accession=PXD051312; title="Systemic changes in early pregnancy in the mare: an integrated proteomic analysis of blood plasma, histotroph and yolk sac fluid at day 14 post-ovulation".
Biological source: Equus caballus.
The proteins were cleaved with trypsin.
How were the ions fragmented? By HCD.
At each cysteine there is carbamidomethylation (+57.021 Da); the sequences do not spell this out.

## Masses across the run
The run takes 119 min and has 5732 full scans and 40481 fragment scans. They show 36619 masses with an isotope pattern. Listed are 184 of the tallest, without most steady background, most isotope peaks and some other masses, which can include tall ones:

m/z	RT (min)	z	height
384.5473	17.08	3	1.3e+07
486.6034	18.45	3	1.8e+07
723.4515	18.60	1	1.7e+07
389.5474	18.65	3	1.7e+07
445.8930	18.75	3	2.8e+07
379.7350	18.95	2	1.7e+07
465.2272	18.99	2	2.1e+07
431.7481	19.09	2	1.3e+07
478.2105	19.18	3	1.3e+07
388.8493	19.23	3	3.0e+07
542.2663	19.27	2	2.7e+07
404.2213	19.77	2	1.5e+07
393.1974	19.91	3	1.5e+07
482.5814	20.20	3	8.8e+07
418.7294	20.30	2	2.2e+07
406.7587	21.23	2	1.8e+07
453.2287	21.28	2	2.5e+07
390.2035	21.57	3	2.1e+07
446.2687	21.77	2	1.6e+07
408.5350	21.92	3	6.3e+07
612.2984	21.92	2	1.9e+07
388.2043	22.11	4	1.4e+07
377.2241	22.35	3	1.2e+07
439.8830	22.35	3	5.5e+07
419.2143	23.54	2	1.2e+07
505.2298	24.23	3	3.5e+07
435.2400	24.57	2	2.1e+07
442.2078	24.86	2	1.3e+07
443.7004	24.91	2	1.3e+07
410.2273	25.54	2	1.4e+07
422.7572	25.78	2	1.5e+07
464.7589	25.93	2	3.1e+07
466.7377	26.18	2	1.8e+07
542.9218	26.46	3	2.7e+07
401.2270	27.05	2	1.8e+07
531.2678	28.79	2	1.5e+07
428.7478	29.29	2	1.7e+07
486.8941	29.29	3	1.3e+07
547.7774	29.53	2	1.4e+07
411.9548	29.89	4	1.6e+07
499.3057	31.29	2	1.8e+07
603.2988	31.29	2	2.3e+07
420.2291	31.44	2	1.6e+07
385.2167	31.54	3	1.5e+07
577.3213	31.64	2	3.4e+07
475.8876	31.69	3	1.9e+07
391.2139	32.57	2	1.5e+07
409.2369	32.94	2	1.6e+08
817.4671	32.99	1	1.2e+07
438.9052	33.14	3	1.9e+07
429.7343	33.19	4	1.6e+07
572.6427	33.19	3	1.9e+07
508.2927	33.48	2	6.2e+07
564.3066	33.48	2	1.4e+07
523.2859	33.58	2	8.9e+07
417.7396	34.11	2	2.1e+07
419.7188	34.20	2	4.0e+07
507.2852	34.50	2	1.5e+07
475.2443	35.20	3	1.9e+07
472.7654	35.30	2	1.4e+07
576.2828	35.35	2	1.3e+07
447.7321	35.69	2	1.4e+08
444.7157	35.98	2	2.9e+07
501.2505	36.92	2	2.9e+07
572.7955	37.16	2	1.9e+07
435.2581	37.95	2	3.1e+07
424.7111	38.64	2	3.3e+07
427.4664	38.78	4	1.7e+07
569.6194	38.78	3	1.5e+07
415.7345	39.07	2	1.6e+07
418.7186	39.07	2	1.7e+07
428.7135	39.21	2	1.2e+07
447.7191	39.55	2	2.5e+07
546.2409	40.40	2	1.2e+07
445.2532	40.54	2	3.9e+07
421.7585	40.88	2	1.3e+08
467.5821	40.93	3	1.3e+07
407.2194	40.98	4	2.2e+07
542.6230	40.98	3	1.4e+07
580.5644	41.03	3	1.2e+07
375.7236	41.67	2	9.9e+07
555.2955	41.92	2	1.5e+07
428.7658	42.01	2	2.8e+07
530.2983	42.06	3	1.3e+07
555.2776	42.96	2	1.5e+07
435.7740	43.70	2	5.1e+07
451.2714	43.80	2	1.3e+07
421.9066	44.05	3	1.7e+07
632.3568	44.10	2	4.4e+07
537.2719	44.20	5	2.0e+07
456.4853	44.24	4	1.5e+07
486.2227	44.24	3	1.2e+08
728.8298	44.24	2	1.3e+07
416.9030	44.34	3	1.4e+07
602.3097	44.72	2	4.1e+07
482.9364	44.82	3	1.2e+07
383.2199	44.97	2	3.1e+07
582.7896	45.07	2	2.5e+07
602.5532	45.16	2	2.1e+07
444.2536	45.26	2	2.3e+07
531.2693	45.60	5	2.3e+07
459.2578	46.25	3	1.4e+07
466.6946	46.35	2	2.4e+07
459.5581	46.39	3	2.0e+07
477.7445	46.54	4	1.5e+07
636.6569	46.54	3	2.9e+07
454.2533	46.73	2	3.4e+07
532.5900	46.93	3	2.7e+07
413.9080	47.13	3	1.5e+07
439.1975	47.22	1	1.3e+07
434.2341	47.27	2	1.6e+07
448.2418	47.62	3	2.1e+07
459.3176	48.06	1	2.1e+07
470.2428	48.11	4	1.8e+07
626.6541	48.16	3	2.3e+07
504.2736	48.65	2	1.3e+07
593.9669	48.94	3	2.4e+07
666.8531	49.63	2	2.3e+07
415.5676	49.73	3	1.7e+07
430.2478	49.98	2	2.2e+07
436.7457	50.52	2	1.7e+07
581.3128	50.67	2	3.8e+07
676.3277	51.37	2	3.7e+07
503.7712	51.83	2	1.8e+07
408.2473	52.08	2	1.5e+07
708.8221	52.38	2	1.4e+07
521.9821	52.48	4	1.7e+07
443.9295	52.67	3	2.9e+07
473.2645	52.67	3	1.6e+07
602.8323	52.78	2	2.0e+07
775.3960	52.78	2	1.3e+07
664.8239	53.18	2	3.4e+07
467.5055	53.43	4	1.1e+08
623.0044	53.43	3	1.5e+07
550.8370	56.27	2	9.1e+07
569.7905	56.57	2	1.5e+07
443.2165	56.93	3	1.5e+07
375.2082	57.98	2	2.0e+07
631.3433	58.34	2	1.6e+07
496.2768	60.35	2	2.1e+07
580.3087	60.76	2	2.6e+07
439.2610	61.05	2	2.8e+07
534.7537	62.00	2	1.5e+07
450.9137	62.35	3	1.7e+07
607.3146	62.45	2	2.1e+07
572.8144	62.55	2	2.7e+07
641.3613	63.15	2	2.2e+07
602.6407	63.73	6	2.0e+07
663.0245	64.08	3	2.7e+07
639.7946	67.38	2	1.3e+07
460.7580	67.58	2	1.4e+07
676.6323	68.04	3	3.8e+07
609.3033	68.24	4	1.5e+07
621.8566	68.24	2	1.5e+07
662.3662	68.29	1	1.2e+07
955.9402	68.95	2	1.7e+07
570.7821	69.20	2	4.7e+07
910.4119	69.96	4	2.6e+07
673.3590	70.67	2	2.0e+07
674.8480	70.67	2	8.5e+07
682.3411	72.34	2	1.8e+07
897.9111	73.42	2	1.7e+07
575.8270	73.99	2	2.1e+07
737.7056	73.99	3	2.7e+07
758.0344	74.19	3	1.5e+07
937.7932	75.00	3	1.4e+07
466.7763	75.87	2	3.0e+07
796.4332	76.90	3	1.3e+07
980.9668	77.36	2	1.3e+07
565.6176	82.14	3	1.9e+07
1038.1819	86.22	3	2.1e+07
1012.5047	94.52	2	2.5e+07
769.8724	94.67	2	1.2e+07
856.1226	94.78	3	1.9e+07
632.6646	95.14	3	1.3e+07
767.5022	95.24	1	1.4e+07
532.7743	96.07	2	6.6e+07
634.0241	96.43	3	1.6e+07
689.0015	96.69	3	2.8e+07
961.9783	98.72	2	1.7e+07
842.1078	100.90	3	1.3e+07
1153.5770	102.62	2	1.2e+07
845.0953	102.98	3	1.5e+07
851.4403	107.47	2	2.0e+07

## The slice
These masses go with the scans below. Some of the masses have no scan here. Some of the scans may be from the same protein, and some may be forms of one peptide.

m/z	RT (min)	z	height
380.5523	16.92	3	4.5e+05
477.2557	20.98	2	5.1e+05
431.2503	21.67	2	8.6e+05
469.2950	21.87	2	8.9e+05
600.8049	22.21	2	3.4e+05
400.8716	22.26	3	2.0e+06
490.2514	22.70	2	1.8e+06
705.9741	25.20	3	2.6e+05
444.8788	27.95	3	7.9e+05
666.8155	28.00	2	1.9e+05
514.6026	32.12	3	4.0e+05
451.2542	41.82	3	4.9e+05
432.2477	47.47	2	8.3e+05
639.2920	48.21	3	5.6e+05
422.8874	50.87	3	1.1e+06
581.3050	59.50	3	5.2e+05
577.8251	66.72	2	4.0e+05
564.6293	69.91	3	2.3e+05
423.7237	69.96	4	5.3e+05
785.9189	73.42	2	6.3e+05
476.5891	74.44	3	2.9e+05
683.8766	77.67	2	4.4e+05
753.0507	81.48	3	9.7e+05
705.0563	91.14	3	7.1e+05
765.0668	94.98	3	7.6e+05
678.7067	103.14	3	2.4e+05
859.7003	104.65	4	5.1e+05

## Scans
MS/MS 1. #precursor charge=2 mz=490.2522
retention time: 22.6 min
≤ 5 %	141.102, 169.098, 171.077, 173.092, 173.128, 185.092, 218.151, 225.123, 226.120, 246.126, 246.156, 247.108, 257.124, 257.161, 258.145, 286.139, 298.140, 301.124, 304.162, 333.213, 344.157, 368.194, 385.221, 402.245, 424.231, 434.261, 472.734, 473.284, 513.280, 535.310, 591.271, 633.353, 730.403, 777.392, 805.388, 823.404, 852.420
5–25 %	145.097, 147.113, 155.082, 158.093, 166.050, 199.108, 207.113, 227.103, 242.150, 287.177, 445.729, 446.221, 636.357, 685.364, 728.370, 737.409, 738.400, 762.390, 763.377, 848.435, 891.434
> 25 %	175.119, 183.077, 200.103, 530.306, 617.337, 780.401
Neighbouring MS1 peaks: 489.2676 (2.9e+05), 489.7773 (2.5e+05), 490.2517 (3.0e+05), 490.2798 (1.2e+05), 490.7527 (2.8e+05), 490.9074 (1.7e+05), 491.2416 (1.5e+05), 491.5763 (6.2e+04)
Proposed sequence: AQYSGAQVR
Confidence: 0.99
Matched peaks: y7 780.401, y6 617.337, b2 200.103, b2-17 183.077, y1 175.119, y5 530.306, y8-17 891.434, y1-17 158.093, y7-17 763.377, y8-18^2+ 445.729, y8-17^2+ 446.221, y7-18 762.390, a8 777.392, b8 805.388, y3 402.245, internal-GAQ 257.124, y2-17 257.161, internal-SGAQ 344.157, y4 473.284, y3-17 385.221, y5-17 513.280

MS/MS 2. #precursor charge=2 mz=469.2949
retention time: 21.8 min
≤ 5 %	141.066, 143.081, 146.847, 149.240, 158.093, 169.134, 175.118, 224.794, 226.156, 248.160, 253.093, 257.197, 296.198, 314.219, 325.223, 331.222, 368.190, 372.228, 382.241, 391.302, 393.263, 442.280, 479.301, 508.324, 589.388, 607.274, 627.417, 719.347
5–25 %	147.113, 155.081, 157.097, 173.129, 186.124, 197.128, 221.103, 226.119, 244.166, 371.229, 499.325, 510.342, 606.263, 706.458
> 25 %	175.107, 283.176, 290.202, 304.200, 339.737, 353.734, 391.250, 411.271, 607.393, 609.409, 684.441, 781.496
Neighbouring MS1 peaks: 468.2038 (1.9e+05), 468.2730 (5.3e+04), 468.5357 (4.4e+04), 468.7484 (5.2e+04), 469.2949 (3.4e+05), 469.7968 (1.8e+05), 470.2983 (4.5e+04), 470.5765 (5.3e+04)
Proposed sequence: GVPGKKPVVG
Confidence: 0.99
Matched peaks: y8^2+ 391.250, internal-PGKKPV 607.393, internal-PGKK 411.271, internal-PGK 283.176, y8 781.496, y7 684.441, y2 175.107, y4 371.229, y5 499.325, b2 157.097, a3 226.156, y6 627.417, internal-PVV 296.198, b8^2+ 382.241, internal-PGKKP 508.324, internal-GKK 314.219, internal-KPV 325.223

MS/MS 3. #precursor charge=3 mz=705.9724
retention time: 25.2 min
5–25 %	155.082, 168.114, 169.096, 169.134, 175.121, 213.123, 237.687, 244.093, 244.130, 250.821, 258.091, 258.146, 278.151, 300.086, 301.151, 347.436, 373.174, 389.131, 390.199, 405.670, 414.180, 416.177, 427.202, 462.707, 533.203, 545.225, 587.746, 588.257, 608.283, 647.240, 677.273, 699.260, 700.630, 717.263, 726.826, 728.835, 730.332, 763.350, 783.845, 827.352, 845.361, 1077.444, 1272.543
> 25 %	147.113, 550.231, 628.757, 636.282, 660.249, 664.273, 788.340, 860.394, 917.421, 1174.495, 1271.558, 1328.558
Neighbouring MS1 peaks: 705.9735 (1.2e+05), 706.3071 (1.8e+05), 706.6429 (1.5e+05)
Proposed sequence: KGDDEDKGPPCGPVNCNEK
Confidence: 0.99
Matched peaks: y8 917.421, y10 1174.495, y5 664.273, y11^2+ 636.282, b6 660.249, y7 860.394, y4 550.231, y1 147.113, y12 1328.558, y11 1271.558, b7 788.340, b12^2+ 628.757, b8 845.361, y2-18 258.146, y9 1077.444, b4 416.177, b3 301.151, b15^2+ 783.845, b8-18 827.352, b14^2+ 726.826, internal-GP 155.082, b5 545.225, y13^2+ 728.835, y10^2+ 587.746, y5-17 647.240, y4-17 533.203, internal-NE 244.093, y6 763.350, internal-PPCGPV 608.283, b2-18 168.114, internal-DK 244.130, y3-17 373.174, y3 390.199, internal-PC 258.091, b9-18^2+ 462.707, b8-18^2+ 414.180, b2-17 169.096

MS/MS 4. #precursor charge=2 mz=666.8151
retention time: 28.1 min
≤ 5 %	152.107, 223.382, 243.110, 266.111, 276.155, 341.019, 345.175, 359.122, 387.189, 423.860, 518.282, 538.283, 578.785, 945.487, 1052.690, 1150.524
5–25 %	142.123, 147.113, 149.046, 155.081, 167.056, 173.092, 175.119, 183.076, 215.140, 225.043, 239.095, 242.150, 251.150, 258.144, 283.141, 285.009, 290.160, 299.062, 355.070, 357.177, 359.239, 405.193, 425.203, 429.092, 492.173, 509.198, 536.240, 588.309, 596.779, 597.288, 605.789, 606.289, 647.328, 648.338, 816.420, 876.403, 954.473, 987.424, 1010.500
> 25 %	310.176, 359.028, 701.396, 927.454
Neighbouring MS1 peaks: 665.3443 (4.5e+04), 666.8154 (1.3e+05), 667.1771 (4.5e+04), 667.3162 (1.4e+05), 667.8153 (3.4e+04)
Proposed sequence: LTNQNDELEEK
Confidence: 0.90
Matched peaks: y1 147.113, y2-18 258.144, y7 876.403, y3 405.193, y8-17 987.424, b2 215.140, y5 647.328, y2 276.155, y3-18 387.189, y4 518.282

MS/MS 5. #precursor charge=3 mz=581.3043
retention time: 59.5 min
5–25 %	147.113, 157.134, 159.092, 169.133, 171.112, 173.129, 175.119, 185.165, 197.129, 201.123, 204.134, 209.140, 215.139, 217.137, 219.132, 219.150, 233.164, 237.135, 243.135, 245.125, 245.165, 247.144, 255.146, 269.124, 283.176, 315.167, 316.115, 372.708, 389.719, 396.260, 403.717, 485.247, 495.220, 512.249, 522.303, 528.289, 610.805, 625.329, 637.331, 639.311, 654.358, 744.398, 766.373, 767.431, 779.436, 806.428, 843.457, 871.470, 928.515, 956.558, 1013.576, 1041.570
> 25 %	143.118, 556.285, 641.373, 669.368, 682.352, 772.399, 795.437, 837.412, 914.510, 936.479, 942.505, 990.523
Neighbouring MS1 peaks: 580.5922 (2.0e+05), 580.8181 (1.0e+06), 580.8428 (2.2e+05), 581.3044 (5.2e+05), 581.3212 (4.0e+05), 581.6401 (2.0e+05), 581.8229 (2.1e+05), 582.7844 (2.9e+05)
Proposed sequence: ERQAALHVAEDFISR
Confidence: 0.99
Matched peaks: b6 669.368, y7 837.412, a6 641.373, y8 936.479, b5 556.285, y4 522.303, b7^2+ 403.717, y1 175.119, y6 766.373, y5 637.331, b7 806.428, a5 528.289, internal-AED 316.115, b11^2+ 610.805, b2-17 269.124, y2-17 245.125, b4 485.247

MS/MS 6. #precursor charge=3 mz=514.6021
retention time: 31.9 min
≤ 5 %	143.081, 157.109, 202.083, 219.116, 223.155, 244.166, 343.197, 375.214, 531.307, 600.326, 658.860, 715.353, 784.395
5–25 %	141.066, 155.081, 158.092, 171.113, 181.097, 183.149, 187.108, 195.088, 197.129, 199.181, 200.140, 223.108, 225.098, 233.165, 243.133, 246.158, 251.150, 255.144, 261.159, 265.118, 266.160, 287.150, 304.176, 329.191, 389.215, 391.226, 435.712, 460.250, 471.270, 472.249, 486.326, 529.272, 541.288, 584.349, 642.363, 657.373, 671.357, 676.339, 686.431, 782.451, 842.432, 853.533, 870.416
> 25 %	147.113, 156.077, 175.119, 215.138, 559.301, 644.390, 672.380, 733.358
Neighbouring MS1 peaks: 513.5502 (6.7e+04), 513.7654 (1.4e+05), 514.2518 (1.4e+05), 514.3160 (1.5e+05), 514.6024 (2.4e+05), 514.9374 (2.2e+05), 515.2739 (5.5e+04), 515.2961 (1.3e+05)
Proposed sequence: unidentified

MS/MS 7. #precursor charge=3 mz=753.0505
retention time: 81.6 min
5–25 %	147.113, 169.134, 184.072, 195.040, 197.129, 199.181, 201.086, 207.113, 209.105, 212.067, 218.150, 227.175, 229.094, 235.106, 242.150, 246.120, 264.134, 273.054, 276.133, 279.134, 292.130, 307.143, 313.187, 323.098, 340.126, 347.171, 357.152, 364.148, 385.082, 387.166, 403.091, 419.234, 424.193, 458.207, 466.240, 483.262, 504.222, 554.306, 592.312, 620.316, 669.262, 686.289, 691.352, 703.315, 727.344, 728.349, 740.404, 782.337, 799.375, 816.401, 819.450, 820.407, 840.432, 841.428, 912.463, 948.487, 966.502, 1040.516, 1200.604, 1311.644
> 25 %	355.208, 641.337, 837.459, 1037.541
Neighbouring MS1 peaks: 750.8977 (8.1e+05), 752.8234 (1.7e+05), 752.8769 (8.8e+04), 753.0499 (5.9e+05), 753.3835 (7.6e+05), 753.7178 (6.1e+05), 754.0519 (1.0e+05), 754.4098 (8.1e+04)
Proposed sequence: NNQFQALLQYAEPVSAQHAK
Confidence: 0.99
Matched peaks: y8 837.459, y6 641.337, y10 1037.541, y3 355.208, b3 357.152, internal-LQ 242.150, y11 1200.604, b7-17 799.375, internal-PV-28 169.134, y9 966.502, y8^2+ 419.234, b2 229.094, b7 816.401, y4 483.262, b2-17 212.067, b6 703.315, internal-PVSAQH 620.316, y9-18 948.487, b6-17 686.289, b3-17 340.126, internal-YA-28 207.113, y7 740.404, internal-QF 276.133, y5 554.306, internal-FQA 347.171, internal-PV 197.129, internal-YA 235.106, y1 147.113, internal-QAL 313.187, b4 504.222, internal-HA 209.105, y8-18 819.450, internal-AE 201.086, y4-17 466.240, b8-17 912.463, y2 218.150, y12-17 1311.644, internal-LL-28 199.181, b9-17 1040.516, internal-LL 227.175, internal-QY-28 264.134, internal-YAE 364.148, internal-SAQH 424.193, internal-QY 292.130

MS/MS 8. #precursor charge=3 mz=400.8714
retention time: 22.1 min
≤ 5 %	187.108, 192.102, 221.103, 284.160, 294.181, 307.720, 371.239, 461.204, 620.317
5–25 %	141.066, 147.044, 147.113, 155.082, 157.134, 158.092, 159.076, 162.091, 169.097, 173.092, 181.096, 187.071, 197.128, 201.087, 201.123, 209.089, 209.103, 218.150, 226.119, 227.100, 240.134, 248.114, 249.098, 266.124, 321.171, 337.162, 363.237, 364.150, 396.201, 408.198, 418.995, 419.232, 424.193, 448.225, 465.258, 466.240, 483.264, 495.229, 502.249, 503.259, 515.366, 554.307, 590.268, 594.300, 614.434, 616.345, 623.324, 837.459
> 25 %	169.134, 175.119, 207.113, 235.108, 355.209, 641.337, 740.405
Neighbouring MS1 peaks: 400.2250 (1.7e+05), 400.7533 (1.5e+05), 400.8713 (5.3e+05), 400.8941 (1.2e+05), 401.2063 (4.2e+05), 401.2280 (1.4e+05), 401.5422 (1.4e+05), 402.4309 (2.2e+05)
Relative to scan 7, this peptide measures about 1056.54 Da lighter. Shared peaks include scan 7's y2, y3, y4, y5, y6, y7, y8 and y8^2+.
Proposed sequence: YAEPVSAQHAK
Confidence: 0.99
Matched peaks: y6 641.337, a2 207.113, internal-PV-28 169.134, b2 235.108, y3 355.209, y7 740.405, y1 147.113, internal-PV 197.128, y5 554.307, internal-HA 209.103, y8 837.459, internal-AE-28 173.092, internal-SA 159.076, y8^2+ 419.232, internal-SA-18 141.066, internal-SAQH 424.193, y2 218.150, internal-AE 201.087, y4-17 466.240, y4 483.264, internal-AQH 337.162, y4-18 465.258, b3 364.150, internal-VS-18 169.097, y6-18 623.324, internal-QH 266.124, internal-AQHA 408.198, y6^2+ 321.171, y2-17 201.123, internal-PVS 284.160, internal-PVSAQH 620.317, internal-VS 187.108, b4 461.204

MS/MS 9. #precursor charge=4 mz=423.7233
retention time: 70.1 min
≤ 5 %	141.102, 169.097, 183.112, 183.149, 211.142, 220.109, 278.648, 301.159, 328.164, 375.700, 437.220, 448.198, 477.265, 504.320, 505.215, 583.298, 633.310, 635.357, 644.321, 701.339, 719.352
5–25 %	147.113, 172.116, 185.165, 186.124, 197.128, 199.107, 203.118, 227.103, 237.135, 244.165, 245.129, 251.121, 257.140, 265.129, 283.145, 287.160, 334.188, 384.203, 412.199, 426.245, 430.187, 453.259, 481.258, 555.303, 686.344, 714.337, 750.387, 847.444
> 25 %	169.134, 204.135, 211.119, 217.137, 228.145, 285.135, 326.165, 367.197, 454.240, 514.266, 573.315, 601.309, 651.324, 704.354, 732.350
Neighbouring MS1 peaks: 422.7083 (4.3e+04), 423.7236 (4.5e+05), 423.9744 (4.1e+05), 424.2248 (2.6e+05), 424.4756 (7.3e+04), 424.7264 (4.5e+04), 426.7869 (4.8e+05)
Proposed sequence: ARPEFMLPVHFYGK
Confidence: 0.99
Matched peaks: b4 454.240, b2-17 211.119, b5 601.309, y5 651.324, internal-PV-28 169.134, internal-ML-28 217.137, internal-HF 285.135, b2 228.145, b6 732.350, a6 704.354, y4 514.266, a5 573.315, y5^2+ 326.165, y3 367.197, y2 204.135, y7 847.444, a4 426.245, y1 147.113, internal-PVH 334.188, internal-HF-28 257.140, internal-PE-28 199.107, internal-PV 197.128, internal-VH 237.135, y6 750.387, internal-VHF 384.203, internal-PE 227.103, internal-PVHF 481.258, y2-18 186.124, internal-ML 245.129, b6-18 714.337, internal-HFY 448.198, internal-PVHFY 644.321, internal-LP-28 183.149, b5-18 583.298, y6^2+ 375.700, internal-PVHFYG 701.339, internal-LP 211.142, internal-PEFM 505.215, b5^2+ 301.159

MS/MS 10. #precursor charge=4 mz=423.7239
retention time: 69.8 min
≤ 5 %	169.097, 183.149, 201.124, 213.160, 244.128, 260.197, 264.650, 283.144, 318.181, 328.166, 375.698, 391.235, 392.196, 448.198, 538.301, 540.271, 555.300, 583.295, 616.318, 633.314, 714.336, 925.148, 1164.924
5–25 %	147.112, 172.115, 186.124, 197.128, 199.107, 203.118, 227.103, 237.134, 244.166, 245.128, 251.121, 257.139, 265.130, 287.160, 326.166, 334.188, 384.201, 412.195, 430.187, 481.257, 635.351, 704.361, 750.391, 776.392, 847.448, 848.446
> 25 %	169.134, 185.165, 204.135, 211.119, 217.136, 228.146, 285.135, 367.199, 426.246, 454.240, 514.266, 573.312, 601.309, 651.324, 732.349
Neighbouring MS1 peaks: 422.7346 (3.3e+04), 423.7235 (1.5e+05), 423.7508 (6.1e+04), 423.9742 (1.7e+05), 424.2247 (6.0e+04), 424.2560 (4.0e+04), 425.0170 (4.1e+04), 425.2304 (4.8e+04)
The same precursor as scan 9 and at about the same time. The peaks in common include that scan's y2, y3, y4, y5, y5^2+, y6, y6^2+ and y7.
Proposed sequence: ARPEFMLPVHFYGK
Confidence: 0.99
Matched peaks: b4 454.240, b2-17 211.119, b5 601.309, internal-PV-28 169.134, y5 651.324, y4 514.266, a5 573.312, b6 732.349, b2 228.146, y2 204.135, y3 367.199, internal-HF 285.135, a4 426.246, y1 147.112, internal-PVH 334.188, y6 750.391, internal-PVHF 481.257, internal-PE-28 199.107, y5^2+ 326.166, y7 847.448, internal-PV 197.128, internal-HF-28 257.139, internal-PE 227.103, y2-18 186.124, internal-VHF 384.201, internal-VH 237.134, b5-18 583.295, b6-18 714.336, internal-HFY 448.198, y6^2+ 375.698

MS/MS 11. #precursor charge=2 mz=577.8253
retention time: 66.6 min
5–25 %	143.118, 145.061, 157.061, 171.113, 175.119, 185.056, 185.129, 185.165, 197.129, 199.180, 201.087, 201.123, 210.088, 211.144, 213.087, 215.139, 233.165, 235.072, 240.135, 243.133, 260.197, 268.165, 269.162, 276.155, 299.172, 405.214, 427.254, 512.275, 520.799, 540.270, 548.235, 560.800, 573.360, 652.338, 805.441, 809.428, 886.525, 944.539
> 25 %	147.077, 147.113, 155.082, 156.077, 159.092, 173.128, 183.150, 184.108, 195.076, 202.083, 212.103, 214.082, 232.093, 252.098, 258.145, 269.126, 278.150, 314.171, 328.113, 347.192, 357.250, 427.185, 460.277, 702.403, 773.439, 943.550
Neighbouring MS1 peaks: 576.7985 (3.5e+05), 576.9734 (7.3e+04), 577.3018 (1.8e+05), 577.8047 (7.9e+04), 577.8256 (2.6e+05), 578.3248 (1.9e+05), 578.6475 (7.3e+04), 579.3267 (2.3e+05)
Proposed sequence: NPGLAELIAEK
Confidence: 0.99
Matched peaks: y1 147.113, y3 347.192, y7 773.439, y6 702.403, b2 212.103, y2-18 258.145, b2-17 195.076, y9 943.550, a2 184.108, y4 460.277, internal-LAE 314.171, b3 269.126, b3-17 252.098, internal-LAEL 427.254, y5 573.360, y2 276.155, y8 886.525, internal-PGL 268.165, y10^2+ 520.799

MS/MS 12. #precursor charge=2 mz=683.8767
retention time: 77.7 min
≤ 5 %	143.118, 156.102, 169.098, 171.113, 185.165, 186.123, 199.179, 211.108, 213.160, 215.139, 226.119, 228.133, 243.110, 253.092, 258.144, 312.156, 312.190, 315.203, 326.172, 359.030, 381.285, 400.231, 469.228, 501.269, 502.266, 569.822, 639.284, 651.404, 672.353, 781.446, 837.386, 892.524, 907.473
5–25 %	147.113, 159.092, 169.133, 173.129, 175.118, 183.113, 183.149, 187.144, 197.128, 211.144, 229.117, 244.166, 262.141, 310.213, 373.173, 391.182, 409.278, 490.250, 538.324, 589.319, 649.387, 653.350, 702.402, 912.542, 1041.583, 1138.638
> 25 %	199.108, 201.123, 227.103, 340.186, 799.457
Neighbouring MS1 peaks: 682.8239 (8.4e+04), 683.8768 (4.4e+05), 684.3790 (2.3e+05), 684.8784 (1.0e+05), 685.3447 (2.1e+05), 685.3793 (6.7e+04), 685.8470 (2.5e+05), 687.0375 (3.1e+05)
Proposed sequence: EVPELPLVVEDK
Confidence: 0.99
Matched peaks: y7 799.457, a2 201.123, internal-PEL 340.186, y8 912.542, internal-PLV 310.213, y4 490.250, y1 147.113, y2 262.141, y10 1138.638, y5 589.319, y9 1041.583, internal-PLVVE 538.324, b2 229.117, internal-PLVV 409.278, y3-18 373.173, internal-PLVVED 653.350, y3 391.182, y6 702.402, internal-PELPLV 649.387, y10^2+ 569.822, b3 326.172, b2-18 211.108, y7-18 781.446, y7^2+ 400.231

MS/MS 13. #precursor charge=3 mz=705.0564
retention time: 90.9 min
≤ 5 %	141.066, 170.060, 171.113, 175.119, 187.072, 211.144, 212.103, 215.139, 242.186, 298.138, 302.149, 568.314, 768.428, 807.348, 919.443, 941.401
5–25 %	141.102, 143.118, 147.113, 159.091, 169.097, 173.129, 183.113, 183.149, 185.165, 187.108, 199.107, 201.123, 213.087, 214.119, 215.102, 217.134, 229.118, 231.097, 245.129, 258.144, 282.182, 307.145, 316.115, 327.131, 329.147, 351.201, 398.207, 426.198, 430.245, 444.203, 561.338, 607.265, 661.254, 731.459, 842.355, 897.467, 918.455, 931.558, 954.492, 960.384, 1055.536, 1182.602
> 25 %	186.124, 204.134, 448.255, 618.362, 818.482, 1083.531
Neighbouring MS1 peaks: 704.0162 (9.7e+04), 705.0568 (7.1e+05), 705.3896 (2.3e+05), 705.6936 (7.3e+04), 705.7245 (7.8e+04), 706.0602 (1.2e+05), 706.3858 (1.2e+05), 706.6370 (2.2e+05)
Proposed sequence: KLPNDVTEGEVISLGLPFGK
Confidence: 0.99
Matched peaks: y4 448.255, y2-18 186.124, b10 1083.531, y6 618.362, y8 818.482, y2 204.134, internal-VT 201.123, internal-VT-28 173.129, b11 1182.602, internal-PF-28 217.134, y1 147.113, internal-PND 327.131, internal-VT-18 183.113, y3 351.201, internal-EV 229.118, internal-PNDV 426.198, y9 931.558, y2-17 187.108, internal-TE 231.097, internal-PF 245.129, b9 954.492, internal-SLG 258.144, y4-18 430.245, internal-DV 215.102, internal-LP-28 183.149, a10 1055.536, b8 897.467, y5 561.338, internal-LG-28 143.118, internal-TE-18 213.087, internal-NDV 329.147, internal-EGE 316.115, b5 568.314, internal-PFG 302.149, internal-LP 211.144, b7 768.428, internal-LG 171.113, b2 242.186, internal-PN 212.103, internal-EG 187.072

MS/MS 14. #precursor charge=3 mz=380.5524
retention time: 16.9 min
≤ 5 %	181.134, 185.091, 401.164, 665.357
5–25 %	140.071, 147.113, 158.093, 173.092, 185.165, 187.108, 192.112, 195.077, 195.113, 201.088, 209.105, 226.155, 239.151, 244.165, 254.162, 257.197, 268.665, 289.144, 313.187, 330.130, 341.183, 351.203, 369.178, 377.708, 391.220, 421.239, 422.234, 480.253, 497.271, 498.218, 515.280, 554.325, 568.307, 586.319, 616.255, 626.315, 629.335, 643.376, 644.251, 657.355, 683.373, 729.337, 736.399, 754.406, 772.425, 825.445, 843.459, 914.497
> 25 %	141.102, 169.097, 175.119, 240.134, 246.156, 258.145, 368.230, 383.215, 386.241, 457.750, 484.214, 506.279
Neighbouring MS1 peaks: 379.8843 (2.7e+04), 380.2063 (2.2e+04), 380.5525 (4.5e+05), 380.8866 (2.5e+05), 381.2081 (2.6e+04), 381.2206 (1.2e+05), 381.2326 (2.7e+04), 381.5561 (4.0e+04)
Proposed sequence: KPAAEEKKPAA
Confidence: 0.99
Matched peaks: internal-PA 169.097, internal-PA-28 141.102, b5-18^2+ 240.134, y3 258.145, y10^2+ 506.279, y4 386.241, b4 368.230, y9^2+ 457.750, b7 754.406, internal-PAAE 369.178, b5 497.271, y6-18^2+ 313.187, y8 843.459, y8^2+ 422.234, internal-KK 257.197, y9 914.497, y8-18 825.445, internal-AE 201.088, b2 226.155, y6 643.376, b7^2+ 377.708, internal-AE-28 173.092, b7-18 736.399, internal-AEE 330.130, b6 626.315, b4-17 351.203, internal-EEKK 515.280, y7 772.425, b5-17 480.253, internal-PAAEE 498.218, internal-AAEE 401.164

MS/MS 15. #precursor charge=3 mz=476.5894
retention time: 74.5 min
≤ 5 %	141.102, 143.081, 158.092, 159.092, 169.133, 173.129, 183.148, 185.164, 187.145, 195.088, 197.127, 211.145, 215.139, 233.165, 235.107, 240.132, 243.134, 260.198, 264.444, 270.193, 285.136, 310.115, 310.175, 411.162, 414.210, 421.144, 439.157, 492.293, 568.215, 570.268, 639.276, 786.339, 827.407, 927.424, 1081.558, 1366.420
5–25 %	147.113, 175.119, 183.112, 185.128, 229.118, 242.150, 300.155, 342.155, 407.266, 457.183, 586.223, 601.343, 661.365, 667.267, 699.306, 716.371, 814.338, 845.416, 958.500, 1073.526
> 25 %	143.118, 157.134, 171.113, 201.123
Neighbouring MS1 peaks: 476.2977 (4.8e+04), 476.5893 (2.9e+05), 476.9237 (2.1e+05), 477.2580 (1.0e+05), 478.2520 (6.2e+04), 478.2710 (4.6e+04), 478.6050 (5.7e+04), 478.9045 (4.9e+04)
Proposed sequence: GLALDLEDGHFIK
Confidence: 0.99
Matched peaks: a2 143.118, internal-LA-28 157.134, internal-LD-28 201.123, b2 171.113, y7 845.416, internal-ALD 300.155, internal-LA 185.128, y6 716.371, internal-LD 229.118, y1 147.113, y5 601.343, y9 1073.526, internal-DGHF 457.183, y3 407.266, internal-GHF 342.155, y8 958.500, b3 242.150, b8 827.407, internal-DGH 310.115, internal-EDGH 439.157, internal-GH 195.088, y2 260.198, internal-LE-28 215.139, y7-18^2+ 414.210, internal-LE 243.134, internal-HF 285.136

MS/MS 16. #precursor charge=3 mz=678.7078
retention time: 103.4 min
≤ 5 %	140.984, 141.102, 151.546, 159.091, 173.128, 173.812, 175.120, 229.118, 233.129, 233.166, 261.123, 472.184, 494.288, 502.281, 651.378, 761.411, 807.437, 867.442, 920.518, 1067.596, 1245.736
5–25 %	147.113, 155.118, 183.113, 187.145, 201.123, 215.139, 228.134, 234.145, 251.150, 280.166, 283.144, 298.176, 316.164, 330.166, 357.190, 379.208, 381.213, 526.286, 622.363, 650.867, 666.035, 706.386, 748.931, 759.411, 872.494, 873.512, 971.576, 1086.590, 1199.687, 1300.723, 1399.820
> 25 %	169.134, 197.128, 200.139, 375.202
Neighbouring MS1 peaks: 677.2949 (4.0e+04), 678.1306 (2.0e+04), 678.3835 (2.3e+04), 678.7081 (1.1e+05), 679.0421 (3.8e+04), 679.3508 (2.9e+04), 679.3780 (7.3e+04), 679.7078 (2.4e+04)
Proposed sequence: NLFYPVTLDVLHQIFSK
Confidence: 0.99
Matched peaks: a2 200.139, internal-PV-28 169.134, b3 375.202, internal-PV 197.128, y11 1300.723, internal-VT-18 183.113, b2 228.134, y2 234.145, y7 872.494, y6 759.411, internal-VT 201.123, internal-PVT 298.176, y9 1086.590, y3 381.213, internal-PVTLD 526.286, internal-LHQ 379.208, y5 622.363, internal-PVT-18 280.166, internal-TL-28 187.145, y10 1199.687, y12 1399.820, y11^2+ 650.867, y1 147.113, y8 971.576, b3-18 357.190, internal-LH 251.150, internal-TLD 330.166, internal-TL 215.139, y13^2+ 748.931, internal-YP-28 233.129, y4 494.288, internal-LD 229.118, internal-VT-28 173.128, internal-YP 261.123

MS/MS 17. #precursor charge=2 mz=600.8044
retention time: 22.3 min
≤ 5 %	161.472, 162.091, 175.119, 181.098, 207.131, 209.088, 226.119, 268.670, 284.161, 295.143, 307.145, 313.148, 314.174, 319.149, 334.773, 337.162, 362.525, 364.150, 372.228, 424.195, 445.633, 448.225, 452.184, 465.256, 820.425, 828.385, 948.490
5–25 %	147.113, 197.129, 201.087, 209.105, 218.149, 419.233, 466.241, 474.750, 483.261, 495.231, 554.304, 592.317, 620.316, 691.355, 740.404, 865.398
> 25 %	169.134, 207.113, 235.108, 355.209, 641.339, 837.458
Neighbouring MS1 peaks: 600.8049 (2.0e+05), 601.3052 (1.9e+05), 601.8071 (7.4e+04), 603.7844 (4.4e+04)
The same neutral mass as scan 8, at another charge and at about the same time. Shared peaks include scan 8's y1, y2, y3, y5, y6, y7, y8 and y8^2+.
Proposed sequence: YAEPVSAQHAK
Confidence: 0.99
Matched peaks: a2 207.113, b2 235.108, y8 837.458, y6 641.339, y3 355.209, internal-PV-28 169.134, internal-PVSAQH 620.316, y7 740.404, y1 147.113, y8^2+ 419.233, internal-PV 197.129, y9-18^2+ 474.750, internal-HA 209.105, y5 554.304, y4-17 466.241, internal-AE 201.087, y2 218.149, y9-18 948.490, y4-18 465.256, internal-PVS 284.161, b8-18 828.385, internal-SAQH 424.195, y8-17 820.425, b3 364.150, internal-AQH 337.162

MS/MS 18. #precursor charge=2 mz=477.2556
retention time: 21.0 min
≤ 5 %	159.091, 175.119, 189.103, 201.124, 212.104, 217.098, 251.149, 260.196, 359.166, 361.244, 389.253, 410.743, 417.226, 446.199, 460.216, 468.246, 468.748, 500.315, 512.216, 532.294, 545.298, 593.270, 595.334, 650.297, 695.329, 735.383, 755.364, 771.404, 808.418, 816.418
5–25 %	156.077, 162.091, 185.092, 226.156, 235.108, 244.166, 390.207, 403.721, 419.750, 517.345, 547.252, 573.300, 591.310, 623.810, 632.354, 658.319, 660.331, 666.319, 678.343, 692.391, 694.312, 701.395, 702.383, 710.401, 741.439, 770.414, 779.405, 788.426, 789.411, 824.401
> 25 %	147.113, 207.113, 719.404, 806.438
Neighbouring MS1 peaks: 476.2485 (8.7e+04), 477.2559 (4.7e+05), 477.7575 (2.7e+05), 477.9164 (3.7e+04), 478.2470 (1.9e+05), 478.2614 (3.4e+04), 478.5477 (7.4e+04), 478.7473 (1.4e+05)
Proposed sequence: FSSDRTIK
Confidence: 0.99
Matched peaks: y7 806.438, y6 719.404, a2 207.113, y1 147.113, y4 517.345, b6 694.312, y7-17 789.411, y7-18 788.426, a6 666.319, b2 235.108, y6-18 701.395, y7^2+ 403.721, y6-17 702.383, b5 593.270, internal-SDR 359.166, internal-SSDR 446.199, y2 260.196, b2-18 217.098, y3 361.244, internal-SDRT 460.216, precursor-17^2+ 468.748, precursor-18^2+ 468.246, y4-17 500.315

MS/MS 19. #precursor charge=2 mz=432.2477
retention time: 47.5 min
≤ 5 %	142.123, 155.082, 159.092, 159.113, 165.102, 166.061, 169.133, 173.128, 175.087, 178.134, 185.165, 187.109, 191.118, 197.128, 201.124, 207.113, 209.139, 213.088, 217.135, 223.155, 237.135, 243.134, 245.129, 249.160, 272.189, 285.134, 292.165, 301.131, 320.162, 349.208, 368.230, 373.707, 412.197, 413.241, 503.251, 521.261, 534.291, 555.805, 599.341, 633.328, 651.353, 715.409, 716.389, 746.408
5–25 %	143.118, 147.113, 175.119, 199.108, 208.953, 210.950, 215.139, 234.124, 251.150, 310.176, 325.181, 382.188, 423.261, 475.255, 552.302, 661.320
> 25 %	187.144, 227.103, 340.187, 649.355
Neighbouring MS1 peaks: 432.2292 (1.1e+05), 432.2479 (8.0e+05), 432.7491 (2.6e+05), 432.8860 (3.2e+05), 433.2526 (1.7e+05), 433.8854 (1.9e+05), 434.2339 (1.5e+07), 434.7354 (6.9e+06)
Proposed sequence: TLPELYK
Confidence: 0.98
Matched peaks: a2 187.144, internal-PE 227.103, y5 649.355, internal-LPE 340.187, y2 310.176, y1 147.113, y3 423.261, internal-PE-28 199.108, b2 215.139, y5^2+ 325.181, y4 552.302, internal-PELY 503.251, y4-18 534.291, y2-18 292.165, b2-18 197.128, internal-EL 243.134

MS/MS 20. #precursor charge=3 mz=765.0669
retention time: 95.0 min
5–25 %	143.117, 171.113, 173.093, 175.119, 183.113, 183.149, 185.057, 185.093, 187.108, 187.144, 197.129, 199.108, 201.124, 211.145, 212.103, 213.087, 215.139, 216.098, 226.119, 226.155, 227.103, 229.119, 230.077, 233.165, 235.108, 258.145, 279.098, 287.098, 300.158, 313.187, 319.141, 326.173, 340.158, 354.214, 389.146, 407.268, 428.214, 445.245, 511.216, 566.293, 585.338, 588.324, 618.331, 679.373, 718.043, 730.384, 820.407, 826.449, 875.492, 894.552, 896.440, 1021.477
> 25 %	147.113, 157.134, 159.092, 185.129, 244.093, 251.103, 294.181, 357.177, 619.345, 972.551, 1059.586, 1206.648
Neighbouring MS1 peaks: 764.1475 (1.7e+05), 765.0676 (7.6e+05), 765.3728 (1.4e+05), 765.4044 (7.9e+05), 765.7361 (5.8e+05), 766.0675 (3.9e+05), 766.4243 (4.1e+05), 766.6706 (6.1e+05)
Proposed sequence: LAIDQIDNGFFSPKQPDLFK
Confidence: 0.99
Matched peaks: a2 157.134, b2 185.129, y5 619.345, internal-DQ 244.093, y8 972.551, y1 147.113, y9 1059.586, y2 294.181, internal-IDQ 357.177, y10 1206.648, internal-ID-28 201.124, internal-ID 229.119, internal-PK 226.155, internal-PD 213.087, y6-17 730.384, y3 407.268, internal-DNG 287.098, internal-DN 230.077, internal-QP 226.119, internal-PDL 326.173, internal-FS 235.108, y14^2+ 820.407, internal-PKQPDL 679.373, internal-PKQ 354.214, internal-AIDQ 428.214, internal-NGF 319.141, internal-AID 300.158, internal-PKQPD 566.293, y7 875.492, internal-SP 185.093, internal-SPK 313.187, internal-DQ-28 216.098

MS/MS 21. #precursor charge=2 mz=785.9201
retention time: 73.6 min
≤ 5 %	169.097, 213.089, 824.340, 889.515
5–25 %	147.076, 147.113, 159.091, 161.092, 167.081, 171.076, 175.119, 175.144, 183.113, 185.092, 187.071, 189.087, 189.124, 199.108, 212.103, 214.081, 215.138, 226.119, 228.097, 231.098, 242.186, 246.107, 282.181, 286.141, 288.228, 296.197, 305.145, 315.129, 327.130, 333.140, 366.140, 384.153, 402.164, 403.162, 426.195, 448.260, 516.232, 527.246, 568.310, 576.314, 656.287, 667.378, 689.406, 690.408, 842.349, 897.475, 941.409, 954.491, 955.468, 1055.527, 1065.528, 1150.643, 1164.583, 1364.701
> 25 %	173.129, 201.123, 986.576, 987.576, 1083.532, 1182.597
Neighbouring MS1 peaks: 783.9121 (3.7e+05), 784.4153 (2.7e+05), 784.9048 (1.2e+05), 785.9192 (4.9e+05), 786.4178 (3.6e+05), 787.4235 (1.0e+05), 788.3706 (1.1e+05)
Against scan 13, the neutral mass is about 542.32 Da lighter. The peaks in common include that scan's b2, b5, b8, b9, b10 and b11.
Proposed sequence: KLPNDVTEGEVISLG
Confidence: 0.99
Matched peaks: b10 1083.532, b11 1182.597, internal-PNDV 426.195, y2 189.124, internal-PND 327.130, b8 897.475, b9 954.491, b6 667.378, b2 242.186, b13-18 1364.701, internal-GEV 286.141, internal-PNDVT 527.246, b11-18 1164.583, b5 568.310, b10-18 1065.528, internal-PNDVTE 656.287

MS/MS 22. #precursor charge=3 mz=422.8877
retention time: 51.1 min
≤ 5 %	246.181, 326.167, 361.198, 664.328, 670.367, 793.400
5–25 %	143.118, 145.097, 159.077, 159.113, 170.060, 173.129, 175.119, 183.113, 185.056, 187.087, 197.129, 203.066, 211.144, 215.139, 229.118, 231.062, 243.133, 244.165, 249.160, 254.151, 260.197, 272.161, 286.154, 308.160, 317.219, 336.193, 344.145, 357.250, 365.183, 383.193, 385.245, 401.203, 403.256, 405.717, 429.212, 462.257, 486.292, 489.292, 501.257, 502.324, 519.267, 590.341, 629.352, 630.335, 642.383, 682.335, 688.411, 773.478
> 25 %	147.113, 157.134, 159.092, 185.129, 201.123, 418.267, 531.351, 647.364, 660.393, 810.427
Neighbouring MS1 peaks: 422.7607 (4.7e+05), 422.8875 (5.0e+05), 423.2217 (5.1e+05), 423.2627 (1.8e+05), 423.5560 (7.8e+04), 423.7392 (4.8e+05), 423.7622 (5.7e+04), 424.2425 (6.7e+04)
Proposed sequence: LDDLYGTWRK
Confidence: 0.99
Matched peaks: y5 647.364, y6 810.427, y1 147.113, a2 201.123, W immonium 159.092, b3 344.145, y4 590.341, b2 229.118, y6^2+ 405.717, y3 489.292, y5-17 630.335, y7^2+ 462.257, y5-18 629.352, internal-GTWR 501.257, y6-17 793.400
Likely co-fragmented peptide: ALELTGLK (2+, m/z 422.76): b2 185.129, y2 260.197, y3 317.219, y4 418.267, y5 531.351, y6 660.393, y7 773.478

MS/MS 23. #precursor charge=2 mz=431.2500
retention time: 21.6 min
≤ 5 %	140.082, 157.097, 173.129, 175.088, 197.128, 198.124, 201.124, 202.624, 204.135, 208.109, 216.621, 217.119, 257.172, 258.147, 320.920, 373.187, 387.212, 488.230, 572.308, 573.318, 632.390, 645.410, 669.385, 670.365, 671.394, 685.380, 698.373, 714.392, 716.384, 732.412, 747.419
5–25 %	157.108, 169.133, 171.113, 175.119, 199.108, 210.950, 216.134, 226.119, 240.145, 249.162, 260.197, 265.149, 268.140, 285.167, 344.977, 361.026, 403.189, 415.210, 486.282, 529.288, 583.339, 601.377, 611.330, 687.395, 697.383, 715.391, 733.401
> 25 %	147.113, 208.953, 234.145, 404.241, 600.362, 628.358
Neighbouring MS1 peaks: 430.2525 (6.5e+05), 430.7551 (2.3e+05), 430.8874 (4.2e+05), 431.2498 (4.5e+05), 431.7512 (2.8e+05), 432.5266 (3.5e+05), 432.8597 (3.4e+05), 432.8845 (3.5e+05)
Proposed sequence: RQFPVSK
Confidence: 0.85
Matched peaks: a5 600.362, y1 147.113, y2 234.145, b5 628.358, a3 404.241, b2 285.167, a6 687.395, y2-18 216.134, b6 715.391, b3-17 415.210, internal-PV-28 169.133, b4 529.288, b6-18 697.383, b4^2+ 265.149, b2-17 268.140, b5-17 611.330, y2-17 217.119, internal-PV 197.128, internal-QFP 373.187, a2 257.172

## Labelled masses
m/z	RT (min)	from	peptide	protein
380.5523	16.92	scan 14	KPAAEEKKPAA	RPL4
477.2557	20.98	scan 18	FSSDRTIK	PYGL
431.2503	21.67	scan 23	RQFPVSK	FUCA2
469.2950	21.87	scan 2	GVPGKKPVVG	RPL4
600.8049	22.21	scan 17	YAEPVSAQHAK	PTBP1
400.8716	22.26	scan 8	YAEPVSAQHAK	PTBP1
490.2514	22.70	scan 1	AQYSGAQVR	EEF1G
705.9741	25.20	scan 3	KGDDEDKGPPCGPVNCNEK	PSME1
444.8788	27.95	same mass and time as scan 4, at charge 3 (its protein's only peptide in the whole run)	LTNQNDELEEK	TMF1 (rests on one peptide)
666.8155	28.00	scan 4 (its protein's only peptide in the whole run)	LTNQNDELEEK	TMF1 (rests on one peptide)
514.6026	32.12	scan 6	unlabelled	-
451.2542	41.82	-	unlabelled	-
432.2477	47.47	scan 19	TLPELYK	FUCA2
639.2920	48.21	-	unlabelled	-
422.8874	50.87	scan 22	LDDLYGTWRK	RPL4
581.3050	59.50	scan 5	ERQAALHVAEDFISR	CAPG
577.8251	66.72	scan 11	NPGLAELIAEK	PYGL
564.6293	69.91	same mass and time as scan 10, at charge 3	ARPEFMLPVHFYGK	PYGL
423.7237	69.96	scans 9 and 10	ARPEFMLPVHFYGK	PYGL
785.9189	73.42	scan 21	KLPNDVTEGEVISLG	PTBP1
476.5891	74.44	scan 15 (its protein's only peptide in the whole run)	GLALDLEDGHFIK	NT5DC1 (rests on one peptide)
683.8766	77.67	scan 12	EVPELPLVVEDK	RPL4
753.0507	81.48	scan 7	NNQFQALLQYAEPVSAQHAK	PTBP1
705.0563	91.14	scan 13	KLPNDVTEGEVISLGLPFGK	PTBP1
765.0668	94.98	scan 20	LAIDQIDNGFFSPKQPDLFK	PYGL
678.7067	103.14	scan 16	NLFYPVTLDVLHQIFSK	PTBP1
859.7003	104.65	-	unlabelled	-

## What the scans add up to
- Scans 2, 12, 14 and 22: 4 peptides of Large ribosomal subunit protein uL4 (RPL4, F6VX41). These scans cover residues 146-157, 260-269, 366-375 and 397-407 of its 407 residues.
- Scans 7, 8, 13, 16, 17 and 21: 5 peptides of Polypyrimidine tract-binding protein 1 (PTBP1, A0A5F5PM08). These scans cover residues 65-84, 218-234 and 247-266 of its 584 residues.
- Scans 9, 10, 11, 18 and 20: 4 peptides of Alpha-1,4 glucan phosphorylase (PYGL, A0A9L0TSV9). These scans cover residues 193-206, 497-507, 741-760 and 812-819 of its 952 residues.
- Scans 19 and 23: 2 peptides of Tissue alpha-L-fucosidase (FUCA2, A0A9L0RV42). These scans cover residues 263-276 of its 528 residues.